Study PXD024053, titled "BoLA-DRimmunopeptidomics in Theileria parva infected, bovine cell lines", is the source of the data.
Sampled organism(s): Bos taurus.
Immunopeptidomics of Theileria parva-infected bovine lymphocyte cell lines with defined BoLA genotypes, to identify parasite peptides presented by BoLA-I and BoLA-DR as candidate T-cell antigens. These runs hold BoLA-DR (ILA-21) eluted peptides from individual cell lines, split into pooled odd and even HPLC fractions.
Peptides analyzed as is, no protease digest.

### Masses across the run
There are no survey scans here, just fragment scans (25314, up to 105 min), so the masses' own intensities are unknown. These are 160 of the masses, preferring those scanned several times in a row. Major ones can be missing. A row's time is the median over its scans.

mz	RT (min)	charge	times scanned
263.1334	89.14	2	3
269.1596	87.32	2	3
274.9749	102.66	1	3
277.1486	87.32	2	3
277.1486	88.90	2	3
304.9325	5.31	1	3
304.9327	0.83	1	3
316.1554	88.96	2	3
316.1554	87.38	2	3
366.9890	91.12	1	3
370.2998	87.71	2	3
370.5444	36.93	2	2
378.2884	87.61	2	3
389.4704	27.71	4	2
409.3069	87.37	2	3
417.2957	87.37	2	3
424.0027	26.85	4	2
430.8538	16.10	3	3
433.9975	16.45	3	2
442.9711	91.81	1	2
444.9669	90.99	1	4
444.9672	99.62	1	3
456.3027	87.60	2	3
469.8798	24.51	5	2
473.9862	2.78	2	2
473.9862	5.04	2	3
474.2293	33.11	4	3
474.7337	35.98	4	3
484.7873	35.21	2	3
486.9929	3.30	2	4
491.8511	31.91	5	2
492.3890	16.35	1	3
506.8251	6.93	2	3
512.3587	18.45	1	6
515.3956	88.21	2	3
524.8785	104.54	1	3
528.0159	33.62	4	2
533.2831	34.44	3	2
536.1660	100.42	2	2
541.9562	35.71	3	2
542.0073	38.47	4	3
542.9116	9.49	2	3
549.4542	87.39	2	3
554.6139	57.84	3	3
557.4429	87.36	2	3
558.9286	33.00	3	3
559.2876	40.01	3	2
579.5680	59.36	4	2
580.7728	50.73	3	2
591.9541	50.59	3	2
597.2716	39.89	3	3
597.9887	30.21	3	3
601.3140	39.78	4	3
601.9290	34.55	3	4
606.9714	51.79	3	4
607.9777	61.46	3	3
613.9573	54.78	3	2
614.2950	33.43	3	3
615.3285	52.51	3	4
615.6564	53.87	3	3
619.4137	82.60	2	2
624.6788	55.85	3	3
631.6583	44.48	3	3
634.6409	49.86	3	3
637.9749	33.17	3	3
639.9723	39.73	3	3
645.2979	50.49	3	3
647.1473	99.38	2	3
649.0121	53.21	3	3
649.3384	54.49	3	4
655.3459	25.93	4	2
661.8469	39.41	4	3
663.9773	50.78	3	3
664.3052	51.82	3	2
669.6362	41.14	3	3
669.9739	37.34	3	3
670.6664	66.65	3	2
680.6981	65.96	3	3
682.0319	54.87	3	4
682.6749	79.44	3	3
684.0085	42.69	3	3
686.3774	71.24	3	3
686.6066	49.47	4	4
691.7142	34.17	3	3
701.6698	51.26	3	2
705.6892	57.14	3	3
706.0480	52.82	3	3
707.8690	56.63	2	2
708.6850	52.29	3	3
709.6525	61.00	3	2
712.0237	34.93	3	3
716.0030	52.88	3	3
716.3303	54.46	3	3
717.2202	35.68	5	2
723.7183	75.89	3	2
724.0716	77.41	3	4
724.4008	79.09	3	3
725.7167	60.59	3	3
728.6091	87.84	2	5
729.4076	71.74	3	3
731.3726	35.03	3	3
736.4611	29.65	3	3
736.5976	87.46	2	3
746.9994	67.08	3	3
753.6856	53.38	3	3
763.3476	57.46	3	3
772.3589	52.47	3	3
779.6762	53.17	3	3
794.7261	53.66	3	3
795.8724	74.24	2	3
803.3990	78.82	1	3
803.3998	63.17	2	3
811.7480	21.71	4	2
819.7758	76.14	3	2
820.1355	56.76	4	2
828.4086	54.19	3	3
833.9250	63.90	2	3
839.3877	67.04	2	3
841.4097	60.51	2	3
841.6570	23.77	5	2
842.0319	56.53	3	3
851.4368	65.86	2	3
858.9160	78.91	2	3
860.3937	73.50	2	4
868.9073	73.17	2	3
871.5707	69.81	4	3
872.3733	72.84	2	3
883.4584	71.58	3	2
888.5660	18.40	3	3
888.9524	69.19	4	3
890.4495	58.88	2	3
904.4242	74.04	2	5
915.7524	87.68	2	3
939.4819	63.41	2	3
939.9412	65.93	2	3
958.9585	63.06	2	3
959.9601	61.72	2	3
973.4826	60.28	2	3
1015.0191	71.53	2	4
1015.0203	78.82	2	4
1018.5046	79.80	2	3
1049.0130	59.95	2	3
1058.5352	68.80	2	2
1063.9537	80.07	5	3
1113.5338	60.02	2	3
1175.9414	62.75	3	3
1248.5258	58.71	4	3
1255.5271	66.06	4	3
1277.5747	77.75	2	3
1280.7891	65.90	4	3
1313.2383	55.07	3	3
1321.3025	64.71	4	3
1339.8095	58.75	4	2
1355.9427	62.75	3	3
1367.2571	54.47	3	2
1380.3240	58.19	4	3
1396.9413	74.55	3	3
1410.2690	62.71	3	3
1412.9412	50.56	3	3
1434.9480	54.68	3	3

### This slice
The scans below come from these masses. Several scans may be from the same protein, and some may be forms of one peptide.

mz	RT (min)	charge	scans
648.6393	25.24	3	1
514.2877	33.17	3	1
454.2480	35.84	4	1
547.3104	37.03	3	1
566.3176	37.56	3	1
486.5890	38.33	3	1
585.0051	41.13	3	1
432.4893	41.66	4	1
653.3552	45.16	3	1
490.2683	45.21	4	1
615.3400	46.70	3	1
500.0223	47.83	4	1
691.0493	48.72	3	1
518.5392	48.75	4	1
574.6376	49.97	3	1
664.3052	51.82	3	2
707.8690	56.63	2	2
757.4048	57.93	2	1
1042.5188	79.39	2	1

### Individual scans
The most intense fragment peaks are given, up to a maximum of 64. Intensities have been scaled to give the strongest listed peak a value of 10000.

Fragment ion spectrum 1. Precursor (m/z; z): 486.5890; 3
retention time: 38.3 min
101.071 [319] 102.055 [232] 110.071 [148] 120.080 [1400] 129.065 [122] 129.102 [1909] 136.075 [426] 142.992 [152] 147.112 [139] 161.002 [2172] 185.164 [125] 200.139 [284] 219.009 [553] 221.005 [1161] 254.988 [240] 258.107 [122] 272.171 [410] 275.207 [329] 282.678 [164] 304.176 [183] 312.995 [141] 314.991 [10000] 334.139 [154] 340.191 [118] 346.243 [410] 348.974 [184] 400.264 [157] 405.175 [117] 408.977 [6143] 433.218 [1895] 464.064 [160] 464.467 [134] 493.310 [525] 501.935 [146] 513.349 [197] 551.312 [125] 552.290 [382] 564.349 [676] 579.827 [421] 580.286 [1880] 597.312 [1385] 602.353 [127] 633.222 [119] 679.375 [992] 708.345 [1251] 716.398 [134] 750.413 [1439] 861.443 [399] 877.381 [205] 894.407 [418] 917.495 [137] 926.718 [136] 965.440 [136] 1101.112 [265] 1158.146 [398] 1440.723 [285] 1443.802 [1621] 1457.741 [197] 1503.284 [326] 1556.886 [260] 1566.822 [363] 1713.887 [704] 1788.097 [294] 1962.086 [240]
Candidates, best first:
* RFEFQADAFAKK (prob. 0.99)
Assigned peaks: 147.112 y1, 275.207 y2, 346.243 y3, 493.310 y4, 564.349 y5, 282.678 y5^2, 679.375 y6, 340.191 y6^2, 750.413 y7, 304.176 b2, 433.218 b3, 580.286 b4, 708.345 b5, 894.407 b7, 965.440 b8, 129.102 y1-H2O, 861.443 y8-NH3, 877.381 b7-NH3, 552.290 a4, 1457.741 precursor, 258.107 ADA internal, 334.139 DAF internal, 405.175 EFQ internal, 101.071 imm. Q, 102.055 imm. E, 120.080 imm. F
Probably mixed in: NPQKKNYIFLRNAAEELKPR [z=5] - 272.171 y2, 400.264 y3, 513.349 y4, 1443.802 y12, 1556.886 y13, 1962.086 y16

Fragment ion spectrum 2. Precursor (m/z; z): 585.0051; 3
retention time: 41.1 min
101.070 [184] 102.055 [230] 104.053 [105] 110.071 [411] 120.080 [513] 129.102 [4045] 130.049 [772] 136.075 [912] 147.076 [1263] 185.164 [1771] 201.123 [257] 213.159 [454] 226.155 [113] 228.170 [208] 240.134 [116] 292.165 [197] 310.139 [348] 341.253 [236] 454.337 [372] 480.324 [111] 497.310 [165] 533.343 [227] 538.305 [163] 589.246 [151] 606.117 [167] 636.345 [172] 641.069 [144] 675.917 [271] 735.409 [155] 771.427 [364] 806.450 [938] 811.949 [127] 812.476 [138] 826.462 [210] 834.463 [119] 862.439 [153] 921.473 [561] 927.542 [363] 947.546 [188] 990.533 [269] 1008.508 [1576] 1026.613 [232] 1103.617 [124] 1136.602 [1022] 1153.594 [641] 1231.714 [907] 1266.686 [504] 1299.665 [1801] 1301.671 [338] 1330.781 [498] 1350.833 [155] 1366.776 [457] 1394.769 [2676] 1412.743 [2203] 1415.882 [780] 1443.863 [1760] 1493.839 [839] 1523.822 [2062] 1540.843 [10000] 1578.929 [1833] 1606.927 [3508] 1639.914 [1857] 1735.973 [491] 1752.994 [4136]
Candidates, best first:
* LVKIYKSDGIRGLYQ (prob. 0.99)
Assigned peaks: 147.076 y1, 310.139 y2, 636.345 y5, 806.450 y7, 921.473 y8, 1008.508 y9, 1136.602 y10, 1299.665 y11, 1412.743 y12, 1540.843 y13, 1639.914 y14, 213.159 b2, 341.253 b3, 454.337 b4, 947.546 b8, 1330.781 b12, 1443.863 b13, 1606.927 b14, 130.049 y1-NH3, 1523.822 y13-NH3, 811.949 y14-NH3^2, 185.164 a2, 1578.929 a14, 1752.994 precursor, 228.170 VK internal, 292.165 YK internal, 533.343 KIYK internal, 101.070 imm. Q, 136.075 imm. Y

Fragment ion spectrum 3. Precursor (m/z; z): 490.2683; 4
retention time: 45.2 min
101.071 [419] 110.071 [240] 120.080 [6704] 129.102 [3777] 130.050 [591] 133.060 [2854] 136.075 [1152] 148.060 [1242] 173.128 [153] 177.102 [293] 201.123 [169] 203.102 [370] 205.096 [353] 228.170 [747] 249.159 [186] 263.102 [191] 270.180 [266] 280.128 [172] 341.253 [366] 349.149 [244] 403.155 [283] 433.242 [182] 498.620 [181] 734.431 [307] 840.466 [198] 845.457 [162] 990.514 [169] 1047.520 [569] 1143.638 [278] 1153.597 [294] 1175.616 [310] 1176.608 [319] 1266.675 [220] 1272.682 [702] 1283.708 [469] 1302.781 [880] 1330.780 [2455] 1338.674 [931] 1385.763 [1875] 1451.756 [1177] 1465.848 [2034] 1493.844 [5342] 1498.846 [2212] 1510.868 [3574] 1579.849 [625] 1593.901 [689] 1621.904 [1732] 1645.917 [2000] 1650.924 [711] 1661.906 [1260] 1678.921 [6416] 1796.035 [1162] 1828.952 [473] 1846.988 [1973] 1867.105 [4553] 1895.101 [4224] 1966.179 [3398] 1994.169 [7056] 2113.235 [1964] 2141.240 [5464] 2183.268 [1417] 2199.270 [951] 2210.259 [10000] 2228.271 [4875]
Candidates, best first:
* VKIYKSDGIRGLYQGFN (prob. 0.90)
Assigned peaks: 133.060 y1, 280.128 y2, 228.170 b2, 341.253 b3, 1330.780 b12, 1493.844 b13, 498.620 b13^3, 1621.904 b14, 1678.921 b15, 263.102 y2-NH3, 1143.638 b10-NH3, 1661.906 b15-NH3, 1302.781 a12, 1465.848 a13, 1593.901 a14, 1650.924 a15, 349.149 YQG internal, 101.071 imm. Q, 120.080 imm. F, 136.075 imm. Y

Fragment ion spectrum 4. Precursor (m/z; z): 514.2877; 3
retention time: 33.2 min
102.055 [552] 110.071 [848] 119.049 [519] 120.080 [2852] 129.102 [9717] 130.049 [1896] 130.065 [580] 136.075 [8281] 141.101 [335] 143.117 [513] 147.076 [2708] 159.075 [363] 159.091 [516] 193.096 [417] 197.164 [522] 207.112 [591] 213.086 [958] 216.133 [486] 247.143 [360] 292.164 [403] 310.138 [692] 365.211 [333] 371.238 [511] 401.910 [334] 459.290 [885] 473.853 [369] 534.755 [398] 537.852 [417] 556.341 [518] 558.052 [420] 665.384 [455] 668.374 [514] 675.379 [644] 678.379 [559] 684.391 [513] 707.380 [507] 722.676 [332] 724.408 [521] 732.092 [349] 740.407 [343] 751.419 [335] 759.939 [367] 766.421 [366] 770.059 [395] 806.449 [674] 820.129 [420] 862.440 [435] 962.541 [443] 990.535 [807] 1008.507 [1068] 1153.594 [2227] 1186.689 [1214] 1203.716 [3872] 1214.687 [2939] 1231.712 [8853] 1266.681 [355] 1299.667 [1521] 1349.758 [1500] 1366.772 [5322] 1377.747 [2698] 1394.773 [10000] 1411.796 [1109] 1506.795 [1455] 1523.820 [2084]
Compared with scan 2, this peptide measures about 212.15 Da lighter. The peaks in common include scan 2's y1, y2, y7, y9 and y11. Moved by the same mass: that scan's b13 to 1231.712 (b11 here), b14 to 1394.773 (b12 here).
Candidates, best first:
* KIYKSDGIRGLYQ (prob. 0.90)
Assigned peaks: 147.076 y1, 310.138 y2, 806.449 y7, 1008.507 y9, 1299.667 y11, 1231.712 b11, 1394.773 b12, 130.049 y1-NH3, 1214.687 b11-NH3, 1377.747 b12-NH3, 1203.716 a11, 1366.772 a12, 216.133 KS internal, 292.164 YK internal, 136.075 imm. Y

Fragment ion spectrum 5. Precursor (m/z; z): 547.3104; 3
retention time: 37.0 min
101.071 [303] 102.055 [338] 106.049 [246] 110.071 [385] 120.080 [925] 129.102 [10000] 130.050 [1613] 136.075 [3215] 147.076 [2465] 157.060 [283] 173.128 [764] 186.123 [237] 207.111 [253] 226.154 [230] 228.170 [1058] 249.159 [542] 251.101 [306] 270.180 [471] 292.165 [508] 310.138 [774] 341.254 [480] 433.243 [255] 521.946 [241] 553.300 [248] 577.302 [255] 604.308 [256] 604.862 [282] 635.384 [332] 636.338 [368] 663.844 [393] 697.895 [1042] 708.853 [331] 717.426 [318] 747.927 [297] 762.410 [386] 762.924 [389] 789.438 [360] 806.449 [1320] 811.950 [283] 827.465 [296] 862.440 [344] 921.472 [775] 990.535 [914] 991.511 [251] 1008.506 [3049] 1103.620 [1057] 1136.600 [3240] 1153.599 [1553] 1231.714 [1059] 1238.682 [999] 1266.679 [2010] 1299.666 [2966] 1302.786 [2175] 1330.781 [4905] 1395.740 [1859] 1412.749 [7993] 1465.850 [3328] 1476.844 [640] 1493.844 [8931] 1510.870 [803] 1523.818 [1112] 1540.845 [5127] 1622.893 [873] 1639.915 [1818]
Against scan 4, the neutral mass is about 99.07 Da heavier. Shared peaks include scan 4's y1, y2, y7, y9 and y11. Moved by the same mass: that scan's b11 to 1330.781 (b12 here), b12 to 1493.844 (b13 here).
Candidates, best first:
* VKIYKSDGIRGLYQ (prob. 0.99)
Assigned peaks: 147.076 y1, 310.138 y2, 636.338 y5, 806.449 y7, 921.472 y8, 1008.506 y9, 1136.600 y10, 1299.666 y11, 1412.749 y12, 1540.845 y13, 228.170 b2, 341.254 b3, 1330.781 b12, 1493.844 b13, 130.050 y1-NH3, 1523.818 y13-NH3, 762.410 y13-NH3^2, 1302.786 a12, 1465.850 a13, 1639.915 precursor, 292.165 YK internal, 101.071 imm. Q, 136.075 imm. Y

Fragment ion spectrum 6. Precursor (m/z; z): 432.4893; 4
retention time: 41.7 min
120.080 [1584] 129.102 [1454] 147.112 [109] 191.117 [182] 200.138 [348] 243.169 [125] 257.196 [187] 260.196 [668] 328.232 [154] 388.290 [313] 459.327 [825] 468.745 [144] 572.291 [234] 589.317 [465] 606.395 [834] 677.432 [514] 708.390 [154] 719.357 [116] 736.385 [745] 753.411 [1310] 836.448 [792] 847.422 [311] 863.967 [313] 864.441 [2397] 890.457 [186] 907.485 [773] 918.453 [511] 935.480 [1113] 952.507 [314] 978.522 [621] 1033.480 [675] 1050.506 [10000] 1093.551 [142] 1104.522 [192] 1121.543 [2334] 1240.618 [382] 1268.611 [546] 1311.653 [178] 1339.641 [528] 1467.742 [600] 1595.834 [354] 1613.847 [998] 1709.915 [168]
Candidates, best first:
* RRFEFQADAFAKKL (prob. 0.99)
Assigned peaks: 260.196 y2, 388.290 y3, 459.327 y4, 606.395 y5, 677.432 y6, 589.317 b4, 736.385 b5, 864.441 b6, 935.480 b7, 1050.506 b8, 1121.543 b9, 1268.611 b10, 1339.641 b11, 1467.742 b12, 1595.834 b13, 243.169 y2-NH3, 572.291 b4-NH3, 719.357 b5-NH3, 847.422 b6-NH3, 918.453 b7-NH3, 1033.480 b8-NH3, 1104.522 b9-NH3, 708.390 a5, 836.448 a6, 907.485 a7, 1093.551 a9, 1240.618 a10, 1311.653 a11, 863.967 precursor^2, 200.138 AK internal, 257.196 KK internal, 328.232 AKK internal, 120.080 imm. F

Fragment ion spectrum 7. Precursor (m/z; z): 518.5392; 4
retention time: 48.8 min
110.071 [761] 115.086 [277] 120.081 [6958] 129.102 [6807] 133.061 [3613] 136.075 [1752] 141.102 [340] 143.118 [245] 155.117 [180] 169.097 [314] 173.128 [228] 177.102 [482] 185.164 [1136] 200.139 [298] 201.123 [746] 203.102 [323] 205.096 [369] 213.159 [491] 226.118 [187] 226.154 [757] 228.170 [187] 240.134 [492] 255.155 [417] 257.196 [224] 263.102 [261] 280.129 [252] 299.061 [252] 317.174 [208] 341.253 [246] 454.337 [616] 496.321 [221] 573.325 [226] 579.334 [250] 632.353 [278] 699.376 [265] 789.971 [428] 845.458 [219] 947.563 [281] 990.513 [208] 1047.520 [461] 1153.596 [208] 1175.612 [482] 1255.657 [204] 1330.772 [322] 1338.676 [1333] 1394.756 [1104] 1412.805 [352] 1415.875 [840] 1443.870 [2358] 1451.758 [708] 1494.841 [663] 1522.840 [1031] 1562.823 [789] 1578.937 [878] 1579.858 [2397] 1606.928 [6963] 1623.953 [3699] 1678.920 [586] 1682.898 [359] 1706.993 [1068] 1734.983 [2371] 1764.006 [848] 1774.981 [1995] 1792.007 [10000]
Relative to scan 3, this peptide measures about 113.08 Da heavier. Recurring here: scan 3's y1 and y2. Moved by the same mass: that scan's b2 to 341.253 (b3 here), b3 to 454.337 (b4 here), b12 to 1443.870 (b13 here), b13 to 1606.928 (b14 here), b14 to 1734.983 (b15 here).
Candidates, best first:
* LVKIYKSDGIRGLYQGFN (prob. 0.99)
Assigned peaks: 133.061 y1, 280.129 y2, 213.159 b2, 341.253 b3, 454.337 b4, 947.563 b8, 1330.772 b12, 1443.870 b13, 1606.928 b14, 1734.983 b15, 1792.007 b16, 263.102 y2-NH3, 1774.981 b16-NH3, 185.164 a2, 1415.875 a13, 1578.937 a14, 1706.993 a15, 1764.006 a16, 177.102 GF-CO internal, 205.096 GF internal, 228.170 VK internal, 120.081 imm. F, 136.075 imm. Y

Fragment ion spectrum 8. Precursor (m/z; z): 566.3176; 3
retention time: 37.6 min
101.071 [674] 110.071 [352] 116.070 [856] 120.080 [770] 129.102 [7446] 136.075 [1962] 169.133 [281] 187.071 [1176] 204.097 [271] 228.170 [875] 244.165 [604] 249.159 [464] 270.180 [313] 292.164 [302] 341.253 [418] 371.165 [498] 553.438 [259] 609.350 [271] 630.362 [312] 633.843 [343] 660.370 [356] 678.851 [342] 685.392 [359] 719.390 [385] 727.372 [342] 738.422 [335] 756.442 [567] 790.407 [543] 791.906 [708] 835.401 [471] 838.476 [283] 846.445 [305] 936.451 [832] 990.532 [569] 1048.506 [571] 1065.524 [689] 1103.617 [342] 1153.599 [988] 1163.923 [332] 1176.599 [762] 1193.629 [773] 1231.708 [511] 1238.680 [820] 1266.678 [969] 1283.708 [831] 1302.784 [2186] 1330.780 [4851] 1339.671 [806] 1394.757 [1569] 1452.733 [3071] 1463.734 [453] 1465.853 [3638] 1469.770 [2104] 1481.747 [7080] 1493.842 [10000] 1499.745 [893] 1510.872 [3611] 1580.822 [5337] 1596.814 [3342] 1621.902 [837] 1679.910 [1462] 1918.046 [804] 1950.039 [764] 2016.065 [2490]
Compared with scan 5, the neutral mass is about 57.02 Da heavier. Recurring here: scan 5's b2, b3, b12 and b13. Shifted by that mass: that scan's y1 to 204.097 (y2 here), y9 to 1065.524 (y10 here), y10 to 1193.629 (y11 here), y12 to 1469.770 (y13 here).
Candidates, best first:
* VKIYKSDGIRGLYQG (prob. 0.99)
Assigned peaks: 204.097 y2, 1065.524 y10, 1193.629 y11, 678.851 y12^2, 1469.770 y13, 228.170 b2, 341.253 b3, 609.350 b11^2, 1330.780 b12, 1493.842 b13, 1621.902 b14, 187.071 y2-NH3, 846.445 y8-NH3, 1048.506 y10-NH3, 1176.599 y11-NH3, 1339.671 y12-NH3, 1452.733 y13-NH3, 738.422 b13-H2O^2, 1302.784 a12, 1465.853 a13, 292.164 YK internal, 101.071 imm. Q, 136.075 imm. Y

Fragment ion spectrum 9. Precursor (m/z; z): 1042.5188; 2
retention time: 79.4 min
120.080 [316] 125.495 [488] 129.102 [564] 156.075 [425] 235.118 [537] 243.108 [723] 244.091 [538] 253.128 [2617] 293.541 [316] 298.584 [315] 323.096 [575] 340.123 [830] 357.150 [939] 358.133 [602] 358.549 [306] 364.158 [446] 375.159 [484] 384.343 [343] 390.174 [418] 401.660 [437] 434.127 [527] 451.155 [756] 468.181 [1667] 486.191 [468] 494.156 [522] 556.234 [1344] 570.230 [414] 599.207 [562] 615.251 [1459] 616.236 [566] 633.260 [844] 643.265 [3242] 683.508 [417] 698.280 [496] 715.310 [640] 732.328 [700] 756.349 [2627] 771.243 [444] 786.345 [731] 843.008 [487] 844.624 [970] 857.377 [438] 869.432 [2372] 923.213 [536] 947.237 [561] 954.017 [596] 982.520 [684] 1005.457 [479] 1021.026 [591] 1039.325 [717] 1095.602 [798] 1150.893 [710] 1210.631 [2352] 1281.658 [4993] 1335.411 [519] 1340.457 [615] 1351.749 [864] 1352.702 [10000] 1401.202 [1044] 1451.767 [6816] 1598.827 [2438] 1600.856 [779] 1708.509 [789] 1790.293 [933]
Candidates, best first:
* ENNQFVAADLLLLSSSEPH (prob. 0.99)
Assigned peaks: 156.075 y1, 253.128 y2, 556.234 y5, 643.265 y6, 756.349 y7, 869.432 y8, 982.520 y9, 1095.602 y10, 1210.631 y11, 1281.658 y12, 1352.702 y13, 1451.767 y14, 1598.827 y15, 244.091 b2, 358.133 b3, 486.191 b4, 633.260 b5, 732.328 b6, 235.118 y2-H2O, 364.158 y3-H2O, 340.123 b3-H2O, 468.181 b4-H2O, 615.251 b5-H2O, 616.236 b5-NH3, 715.310 b6-NH3, 786.345 b7-NH3, 857.377 b8-NH3, 243.108 NQ internal, 357.150 NNQ internal, 390.174 NQF internal, 120.080 imm. F

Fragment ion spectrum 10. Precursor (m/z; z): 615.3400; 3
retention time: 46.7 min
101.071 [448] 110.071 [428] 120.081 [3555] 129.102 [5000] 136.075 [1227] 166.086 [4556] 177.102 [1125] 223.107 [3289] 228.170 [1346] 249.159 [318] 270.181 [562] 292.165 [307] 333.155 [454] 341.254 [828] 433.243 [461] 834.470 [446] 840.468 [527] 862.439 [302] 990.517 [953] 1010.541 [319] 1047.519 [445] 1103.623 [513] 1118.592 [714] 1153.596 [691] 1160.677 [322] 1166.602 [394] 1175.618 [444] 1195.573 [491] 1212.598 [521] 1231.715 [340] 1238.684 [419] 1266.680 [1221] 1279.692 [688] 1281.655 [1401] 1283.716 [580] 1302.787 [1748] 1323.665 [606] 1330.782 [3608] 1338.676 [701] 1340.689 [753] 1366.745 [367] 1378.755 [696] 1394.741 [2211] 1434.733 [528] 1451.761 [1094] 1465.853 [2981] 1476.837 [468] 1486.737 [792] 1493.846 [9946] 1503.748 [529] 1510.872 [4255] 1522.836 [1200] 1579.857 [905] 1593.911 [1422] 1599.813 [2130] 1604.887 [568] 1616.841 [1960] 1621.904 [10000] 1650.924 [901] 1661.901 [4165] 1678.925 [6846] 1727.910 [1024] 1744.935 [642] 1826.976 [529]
Relative to scan 3, this peptide measures about 114.05 Da lighter. Recurring here: that scan's b2, b3, b12, b13, b14 and b15. Shifted by that mass: scan 3's y2 to 166.086 (y1 here).
Candidates, best first:
* VKIYKSDGIRGLYQGF (prob. 0.99)
Assigned peaks: 166.086 y1, 223.107 y2, 1010.541 y9, 1212.598 y11, 1340.689 y12, 1503.748 y13, 1616.841 y14, 1744.935 y15, 228.170 b2, 341.254 b3, 834.470 b7, 1160.677 b10, 1330.782 b12, 1493.846 b13, 1621.904 b14, 1678.925 b15, 333.155 y3-H2O, 1195.573 y11-NH3, 1323.665 y12-NH3, 1486.737 y13-NH3, 1599.813 y14-NH3, 1727.910 y15-NH3, 1604.887 b14-NH3, 1661.901 b15-NH3, 1302.787 a12, 1465.853 a13, 1593.911 a14, 1650.924 a15, 292.165 YK internal, 101.071 imm. Q, 120.081 imm. F, 136.075 imm. Y

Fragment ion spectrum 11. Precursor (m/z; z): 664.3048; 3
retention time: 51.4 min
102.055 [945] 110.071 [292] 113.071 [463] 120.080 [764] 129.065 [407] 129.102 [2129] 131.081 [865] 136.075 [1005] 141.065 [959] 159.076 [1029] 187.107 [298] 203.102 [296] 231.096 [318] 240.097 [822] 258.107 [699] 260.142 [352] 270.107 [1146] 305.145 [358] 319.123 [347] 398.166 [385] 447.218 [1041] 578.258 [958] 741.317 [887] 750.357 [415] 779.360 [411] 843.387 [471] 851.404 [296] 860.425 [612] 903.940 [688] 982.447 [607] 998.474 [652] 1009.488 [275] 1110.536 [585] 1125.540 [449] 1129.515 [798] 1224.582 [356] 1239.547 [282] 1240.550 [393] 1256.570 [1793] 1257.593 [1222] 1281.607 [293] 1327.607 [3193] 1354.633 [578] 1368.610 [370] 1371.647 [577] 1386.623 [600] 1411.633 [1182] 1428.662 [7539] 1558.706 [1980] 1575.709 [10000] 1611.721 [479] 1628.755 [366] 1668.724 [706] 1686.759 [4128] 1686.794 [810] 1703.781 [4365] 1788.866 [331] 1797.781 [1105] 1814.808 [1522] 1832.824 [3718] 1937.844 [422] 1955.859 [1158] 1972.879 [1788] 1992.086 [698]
Candidates, best first: no peptide assigned

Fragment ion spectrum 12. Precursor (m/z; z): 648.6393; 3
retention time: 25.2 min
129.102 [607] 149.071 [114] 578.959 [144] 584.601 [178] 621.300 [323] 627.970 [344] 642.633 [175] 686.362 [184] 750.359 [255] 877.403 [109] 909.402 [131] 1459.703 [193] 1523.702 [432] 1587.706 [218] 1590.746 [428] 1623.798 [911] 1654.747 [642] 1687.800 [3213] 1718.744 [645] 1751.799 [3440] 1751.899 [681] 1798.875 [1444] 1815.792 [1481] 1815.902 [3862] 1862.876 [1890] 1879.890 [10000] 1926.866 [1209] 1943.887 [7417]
Candidates, best first:
* KPFLCPRCGRM[Oxidation]FSDPSS (prob. 0.60)
* other (prob. 0.40)
Assigned peaks: 1815.792 y16, 686.362 b6, 1654.747 b14, 1751.799 b15, 1590.746 b14-CH4SO, 1687.800 b15-CH4SO

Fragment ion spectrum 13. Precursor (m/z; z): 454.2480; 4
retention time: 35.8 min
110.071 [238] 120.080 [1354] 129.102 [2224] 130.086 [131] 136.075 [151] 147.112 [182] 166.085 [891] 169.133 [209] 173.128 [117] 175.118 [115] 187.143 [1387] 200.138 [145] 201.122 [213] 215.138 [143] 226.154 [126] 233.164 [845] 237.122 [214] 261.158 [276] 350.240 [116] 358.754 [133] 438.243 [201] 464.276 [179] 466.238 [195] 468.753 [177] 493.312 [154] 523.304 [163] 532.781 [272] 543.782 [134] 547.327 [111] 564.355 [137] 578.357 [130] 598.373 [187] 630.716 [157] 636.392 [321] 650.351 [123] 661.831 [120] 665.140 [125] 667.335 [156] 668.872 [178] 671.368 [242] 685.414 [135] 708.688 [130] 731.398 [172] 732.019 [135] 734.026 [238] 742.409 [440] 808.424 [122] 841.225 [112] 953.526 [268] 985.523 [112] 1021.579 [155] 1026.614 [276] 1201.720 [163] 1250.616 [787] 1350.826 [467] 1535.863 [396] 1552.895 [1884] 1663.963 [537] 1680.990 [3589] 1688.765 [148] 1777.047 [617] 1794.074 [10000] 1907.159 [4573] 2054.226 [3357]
Relative to scan 1, the neutral mass is about 356.22 Da heavier. Recurring here: that scan's y1, y4 and y5. Moved by the same mass: scan 1's b7 to 1250.616 (b10 here).
Candidates, best first:
* LSRRFEFQADAFAKK (prob. 0.90)
Assigned peaks: 147.112 y1, 493.312 y4, 564.355 y5, 201.122 b2, 468.753 b7^2, 532.781 b8^2, 1250.616 b10, 129.102 y1-H2O, 130.086 y1-NH3, 547.327 y5-NH3, 173.128 a2, 120.080 imm. F

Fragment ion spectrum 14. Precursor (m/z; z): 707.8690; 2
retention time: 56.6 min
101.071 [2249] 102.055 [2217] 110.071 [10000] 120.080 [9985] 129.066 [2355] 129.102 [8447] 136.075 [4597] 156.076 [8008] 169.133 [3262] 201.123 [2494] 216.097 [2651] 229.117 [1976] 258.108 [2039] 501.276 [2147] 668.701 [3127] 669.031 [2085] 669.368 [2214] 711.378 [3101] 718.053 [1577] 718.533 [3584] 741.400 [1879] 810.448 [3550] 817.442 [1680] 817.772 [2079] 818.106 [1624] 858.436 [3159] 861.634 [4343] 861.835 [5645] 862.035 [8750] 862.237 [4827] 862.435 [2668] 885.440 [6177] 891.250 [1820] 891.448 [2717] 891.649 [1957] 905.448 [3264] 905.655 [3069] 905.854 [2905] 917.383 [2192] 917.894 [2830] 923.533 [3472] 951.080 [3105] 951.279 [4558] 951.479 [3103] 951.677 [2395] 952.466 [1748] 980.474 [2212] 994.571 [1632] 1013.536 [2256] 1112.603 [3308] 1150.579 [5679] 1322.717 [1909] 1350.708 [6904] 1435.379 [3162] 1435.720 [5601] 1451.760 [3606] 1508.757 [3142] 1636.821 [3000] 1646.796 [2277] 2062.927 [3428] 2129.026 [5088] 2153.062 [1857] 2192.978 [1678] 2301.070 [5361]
Candidates, best first:
* AGEYALVINGHSLA (prob. 0.99)
Assigned peaks: 711.378 y7, 810.448 y8, 923.533 y9, 994.571 y10, 129.066 b2, 258.108 b3, 817.442 b8, 101.071 a2, 102.055 imm. E, 110.071 imm. H, 136.075 imm. Y

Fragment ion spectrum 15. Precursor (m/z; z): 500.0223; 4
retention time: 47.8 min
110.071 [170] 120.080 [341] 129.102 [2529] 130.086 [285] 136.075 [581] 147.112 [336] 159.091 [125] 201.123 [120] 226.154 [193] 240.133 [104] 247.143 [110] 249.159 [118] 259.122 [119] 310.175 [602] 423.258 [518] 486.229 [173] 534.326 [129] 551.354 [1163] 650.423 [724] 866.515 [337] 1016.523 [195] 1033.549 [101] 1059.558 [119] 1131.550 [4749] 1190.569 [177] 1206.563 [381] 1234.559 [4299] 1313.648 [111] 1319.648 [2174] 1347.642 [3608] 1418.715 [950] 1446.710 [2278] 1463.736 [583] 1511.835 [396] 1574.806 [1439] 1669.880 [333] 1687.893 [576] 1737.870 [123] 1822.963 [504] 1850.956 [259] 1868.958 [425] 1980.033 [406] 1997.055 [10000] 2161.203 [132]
Candidates, best first:
* AEREFRGLGDCLVKIYK (prob. 0.99)
Assigned peaks: 147.112 y1, 310.175 y2, 423.258 y3, 551.354 y4, 650.423 y5, 866.515 y7, 1511.835 y13, 486.229 b4, 1016.523 b9, 1131.550 b10, 1234.559 b11, 1347.642 b12, 1446.710 b13, 1574.806 b14, 1687.893 b15, 1850.956 b16, 129.102 y1-H2O, 130.086 y1-NH3, 534.326 y4-NH3, 1669.880 b15-H2O, 1206.563 a11, 1319.648 a12, 1418.715 a13, 1822.963 a16, 1997.055 precursor, 120.080 imm. F, 136.075 imm. Y

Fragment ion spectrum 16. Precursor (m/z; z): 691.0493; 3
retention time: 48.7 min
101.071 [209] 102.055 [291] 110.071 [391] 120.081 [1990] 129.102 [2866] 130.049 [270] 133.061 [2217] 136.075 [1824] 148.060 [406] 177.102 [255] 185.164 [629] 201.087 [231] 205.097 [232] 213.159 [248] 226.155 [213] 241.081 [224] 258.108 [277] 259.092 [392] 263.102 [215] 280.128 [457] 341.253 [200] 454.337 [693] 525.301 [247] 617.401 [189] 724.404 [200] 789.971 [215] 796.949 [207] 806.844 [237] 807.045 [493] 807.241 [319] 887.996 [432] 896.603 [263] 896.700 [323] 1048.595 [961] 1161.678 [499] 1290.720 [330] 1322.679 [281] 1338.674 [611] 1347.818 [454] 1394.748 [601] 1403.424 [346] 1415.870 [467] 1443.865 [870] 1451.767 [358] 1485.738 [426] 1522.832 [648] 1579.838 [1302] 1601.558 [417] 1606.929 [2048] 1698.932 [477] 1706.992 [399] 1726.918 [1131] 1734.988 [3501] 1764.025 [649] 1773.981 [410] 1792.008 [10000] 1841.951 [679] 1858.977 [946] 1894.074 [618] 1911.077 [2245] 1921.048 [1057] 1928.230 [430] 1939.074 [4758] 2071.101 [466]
The same neutral mass as scan 7, at another charge and at about the same time. Shared peaks include that scan's b3, b4, b13, b14, b15, b16, y1 and y2.
Candidates, best first:
* LVKIYKSDGIRGLYQGFN (prob. 0.99)
Assigned peaks: 133.061 y1, 280.128 y2, 1858.977 y16, 213.159 b2, 341.253 b3, 454.337 b4, 617.401 b5, 1443.865 b13, 1606.929 b14, 1734.988 b15, 1792.008 b16, 1939.074 b17, 263.102 y2-NH3, 1841.951 y16-NH3, 887.996 b16-NH3^2, 185.164 a2, 1415.870 a13, 1706.992 a15, 1911.077 a17, 177.102 GF-CO internal, 205.097 GF internal, 101.071 imm. Q, 120.081 imm. F, 136.075 imm. Y

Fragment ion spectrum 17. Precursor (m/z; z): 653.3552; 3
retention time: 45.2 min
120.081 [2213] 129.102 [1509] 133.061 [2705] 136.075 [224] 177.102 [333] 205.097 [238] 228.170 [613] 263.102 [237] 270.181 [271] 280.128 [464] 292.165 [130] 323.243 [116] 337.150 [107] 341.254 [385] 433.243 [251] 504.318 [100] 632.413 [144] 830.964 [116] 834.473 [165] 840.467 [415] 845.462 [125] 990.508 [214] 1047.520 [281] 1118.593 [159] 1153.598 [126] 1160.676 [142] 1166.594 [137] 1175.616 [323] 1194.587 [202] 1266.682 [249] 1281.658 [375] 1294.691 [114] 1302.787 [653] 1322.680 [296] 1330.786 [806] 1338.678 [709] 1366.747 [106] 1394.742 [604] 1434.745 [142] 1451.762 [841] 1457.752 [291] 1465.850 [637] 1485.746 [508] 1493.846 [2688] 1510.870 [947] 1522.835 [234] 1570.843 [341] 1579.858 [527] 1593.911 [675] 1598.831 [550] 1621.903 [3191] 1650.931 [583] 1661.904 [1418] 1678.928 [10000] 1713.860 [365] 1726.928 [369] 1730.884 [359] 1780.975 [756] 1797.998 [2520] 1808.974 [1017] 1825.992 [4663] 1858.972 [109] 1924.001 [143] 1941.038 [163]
Same neutral mass as scan 3, at another charge and at about the same time. Recurring here: that scan's b2, b3, b12, b13, b14, b15, y1 and y2.
Candidates, best first:
* VKIYKSDGIRGLYQGFN (prob. 0.99)
Assigned peaks: 133.061 y1, 280.128 y2, 337.150 y3, 1730.884 y15, 1858.972 y16, 228.170 b2, 341.254 b3, 504.318 b4, 632.413 b5, 834.473 b7, 1160.676 b10, 1330.786 b12, 1493.846 b13, 1621.903 b14, 1678.928 b15, 1825.992 b16, 263.102 y2-NH3, 1713.860 y15-NH3, 323.243 b3-H2O, 1661.904 b15-NH3, 830.964 b15-H2O^2, 1808.974 b16-NH3, 1302.787 a12, 1465.850 a13, 1593.911 a14, 1650.931 a15, 1797.998 a16, 177.102 GF-CO internal, 205.097 GF internal, 292.165 YK internal, 120.081 imm. F, 136.075 imm. Y

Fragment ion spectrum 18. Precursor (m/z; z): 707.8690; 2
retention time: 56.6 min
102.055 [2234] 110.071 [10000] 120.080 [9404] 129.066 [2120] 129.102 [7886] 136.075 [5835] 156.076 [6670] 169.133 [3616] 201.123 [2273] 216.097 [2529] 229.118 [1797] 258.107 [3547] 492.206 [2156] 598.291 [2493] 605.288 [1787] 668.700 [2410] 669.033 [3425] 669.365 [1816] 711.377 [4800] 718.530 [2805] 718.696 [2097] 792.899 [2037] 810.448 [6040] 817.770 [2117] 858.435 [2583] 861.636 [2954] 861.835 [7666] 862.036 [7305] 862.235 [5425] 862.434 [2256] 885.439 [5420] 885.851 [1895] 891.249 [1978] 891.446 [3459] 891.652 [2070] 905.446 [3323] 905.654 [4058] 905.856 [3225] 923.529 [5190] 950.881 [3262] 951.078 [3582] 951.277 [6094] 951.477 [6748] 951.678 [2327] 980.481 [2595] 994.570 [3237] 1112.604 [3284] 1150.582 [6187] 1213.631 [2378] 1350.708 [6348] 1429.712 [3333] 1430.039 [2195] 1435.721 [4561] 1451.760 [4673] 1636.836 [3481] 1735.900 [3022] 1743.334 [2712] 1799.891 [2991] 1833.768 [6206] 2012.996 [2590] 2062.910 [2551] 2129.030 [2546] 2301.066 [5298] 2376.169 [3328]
Same precursor as scan 14 and at about the same time. Shared peaks include scan 14's b2, b3, y7, y8, y9 and y10.
Candidates, best first:
* AGEYALVINGHSLA (prob. 0.99)
Assigned peaks: 598.291 y6, 711.377 y7, 810.448 y8, 923.529 y9, 994.570 y10, 129.066 b2, 258.107 b3, 492.206 b5, 605.288 b6, 102.055 imm. E, 110.071 imm. H, 136.075 imm. Y

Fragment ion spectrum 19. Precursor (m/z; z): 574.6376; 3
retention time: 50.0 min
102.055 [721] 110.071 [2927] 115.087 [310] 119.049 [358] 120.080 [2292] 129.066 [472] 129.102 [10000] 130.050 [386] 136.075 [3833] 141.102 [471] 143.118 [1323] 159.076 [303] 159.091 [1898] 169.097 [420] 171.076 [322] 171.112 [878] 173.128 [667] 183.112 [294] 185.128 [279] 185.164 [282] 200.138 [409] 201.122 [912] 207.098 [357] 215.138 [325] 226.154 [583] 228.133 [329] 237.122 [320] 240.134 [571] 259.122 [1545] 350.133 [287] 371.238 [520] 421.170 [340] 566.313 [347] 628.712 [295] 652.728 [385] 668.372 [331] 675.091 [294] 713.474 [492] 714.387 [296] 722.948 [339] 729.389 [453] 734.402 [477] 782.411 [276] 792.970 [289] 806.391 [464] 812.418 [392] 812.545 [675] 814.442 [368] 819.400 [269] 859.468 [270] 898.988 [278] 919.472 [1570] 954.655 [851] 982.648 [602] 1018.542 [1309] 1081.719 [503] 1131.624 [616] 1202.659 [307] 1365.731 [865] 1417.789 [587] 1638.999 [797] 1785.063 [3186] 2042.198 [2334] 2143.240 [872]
Candidates, best first:
* VAGEYALVINGHSLAHA (prob. 0.99)
Assigned peaks: 806.391 y8, 919.472 y9, 1018.542 y10, 1131.624 y11, 566.313 y11^2, 1202.659 y12, 1365.731 y13, 171.112 b2, 228.133 b3, 143.118 a2, 200.138 a3, 350.133 GEY internal, 421.170 AGEY internal, 102.055 imm. E, 110.071 imm. H, 136.075 imm. Y

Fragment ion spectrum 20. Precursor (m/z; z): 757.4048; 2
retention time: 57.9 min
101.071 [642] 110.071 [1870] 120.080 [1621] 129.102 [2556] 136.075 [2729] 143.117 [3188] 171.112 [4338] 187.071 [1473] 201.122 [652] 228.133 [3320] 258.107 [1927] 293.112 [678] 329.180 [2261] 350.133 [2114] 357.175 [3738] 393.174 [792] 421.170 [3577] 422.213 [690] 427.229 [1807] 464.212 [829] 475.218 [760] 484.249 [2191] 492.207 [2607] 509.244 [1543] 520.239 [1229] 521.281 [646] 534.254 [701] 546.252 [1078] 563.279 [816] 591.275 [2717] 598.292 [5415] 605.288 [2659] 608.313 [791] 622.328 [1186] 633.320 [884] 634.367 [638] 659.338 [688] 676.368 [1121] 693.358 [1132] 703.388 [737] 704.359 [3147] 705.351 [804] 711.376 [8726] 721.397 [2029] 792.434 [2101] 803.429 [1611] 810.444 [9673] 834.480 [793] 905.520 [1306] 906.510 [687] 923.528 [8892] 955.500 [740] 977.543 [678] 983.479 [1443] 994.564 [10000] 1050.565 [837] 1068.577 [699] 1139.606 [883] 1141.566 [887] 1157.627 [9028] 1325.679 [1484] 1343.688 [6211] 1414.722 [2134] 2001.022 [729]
Against scan 14, this peptide measures about 99.07 Da heavier. Shared peaks include that scan's y7, y8, y9 and y10. Shifted by that mass: scan 14's b2 to 228.133 (b3 here), b3 to 357.175 (b4 here).
Candidates, best first:
* VAGEYALVINGHSLA (prob. 0.99)
Assigned peaks: 427.229 y4, 484.249 y5, 598.292 y6, 711.376 y7, 810.444 y8, 923.528 y9, 994.564 y10, 1157.627 y11, 1343.688 y13, 1414.722 y14, 171.112 b2, 228.133 b3, 357.175 b4, 520.239 b5, 591.275 b6, 704.359 b7, 803.429 b8, 693.358 y7-H2O, 792.434 y8-H2O, 905.520 y9-H2O, 977.543 y10-NH3, 1325.679 y13-H2O, 143.117 a2, 329.180 a4, 563.279 a6, 676.368 a7, 187.071 GE internal, 201.122 SL internal, 258.107 AGE internal, 293.112 EY internal, 350.133 GEY internal, 421.170 AGEY internal, 422.213 INGH internal, 110.071 imm. H, 136.075 imm. Y

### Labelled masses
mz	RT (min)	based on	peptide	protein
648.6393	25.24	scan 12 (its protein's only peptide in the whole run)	KPFLCPRCGRM[Oxidation]FSDPSS (uncertain)	ZNF668, if the peptide is right (rests on one peptide)
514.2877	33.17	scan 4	KIYKSDGIRGLYQ	SLC25A5
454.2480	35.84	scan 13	LSRRFEFQADAFAKK	ZMPSTE24
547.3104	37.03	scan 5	VKIYKSDGIRGLYQ	SLC25A5
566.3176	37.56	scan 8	VKIYKSDGIRGLYQG	SLC25A5
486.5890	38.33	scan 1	RFEFQADAFAKK	ZMPSTE24
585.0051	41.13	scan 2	LVKIYKSDGIRGLYQ	SLC25A5
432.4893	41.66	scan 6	RRFEFQADAFAKKL	ZMPSTE24
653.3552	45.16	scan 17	VKIYKSDGIRGLYQGFN	SLC25A5
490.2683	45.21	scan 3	VKIYKSDGIRGLYQGFN	SLC25A5
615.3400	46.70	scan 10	VKIYKSDGIRGLYQGF	SLC25A5
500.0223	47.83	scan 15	AEREFRGLGDCLVKIYK	SLC25A5
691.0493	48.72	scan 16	LVKIYKSDGIRGLYQGFN	SLC25A5
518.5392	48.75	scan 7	LVKIYKSDGIRGLYQGFN	SLC25A5
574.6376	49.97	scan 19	VAGEYALVINGHSLAHA	ATP8B2
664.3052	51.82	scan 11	unassigned	-
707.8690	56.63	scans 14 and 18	AGEYALVINGHSLA	ATP8B2
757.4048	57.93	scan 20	VAGEYALVINGHSLA	ATP8B2
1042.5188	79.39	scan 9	ENNQFVAADLLLLSSSEPH	ATP8B2

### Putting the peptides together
- Scans 1, 6 and 13: 3 peptides of CAAX prenyl protease (ZMPSTE24, E1BMF2). These scans cover residues 408-423 of its 473 residues.
- Scans 2, 3, 4, 5, 7, 8, 10, 15, 16 and 17: 8 peptides of ADP/ATP translocase 2 (SLC25A5, Q8SQH5). These scans cover residues 150-178 of its 298 residues.
- Scans 9, 14, 18, 19 and 20: 4 peptides of Phospholipid-transporting ATPase (ATP8B2, A0A3Q1M082). These scans cover residues 201-219 and 810-826 of its 1251 residues.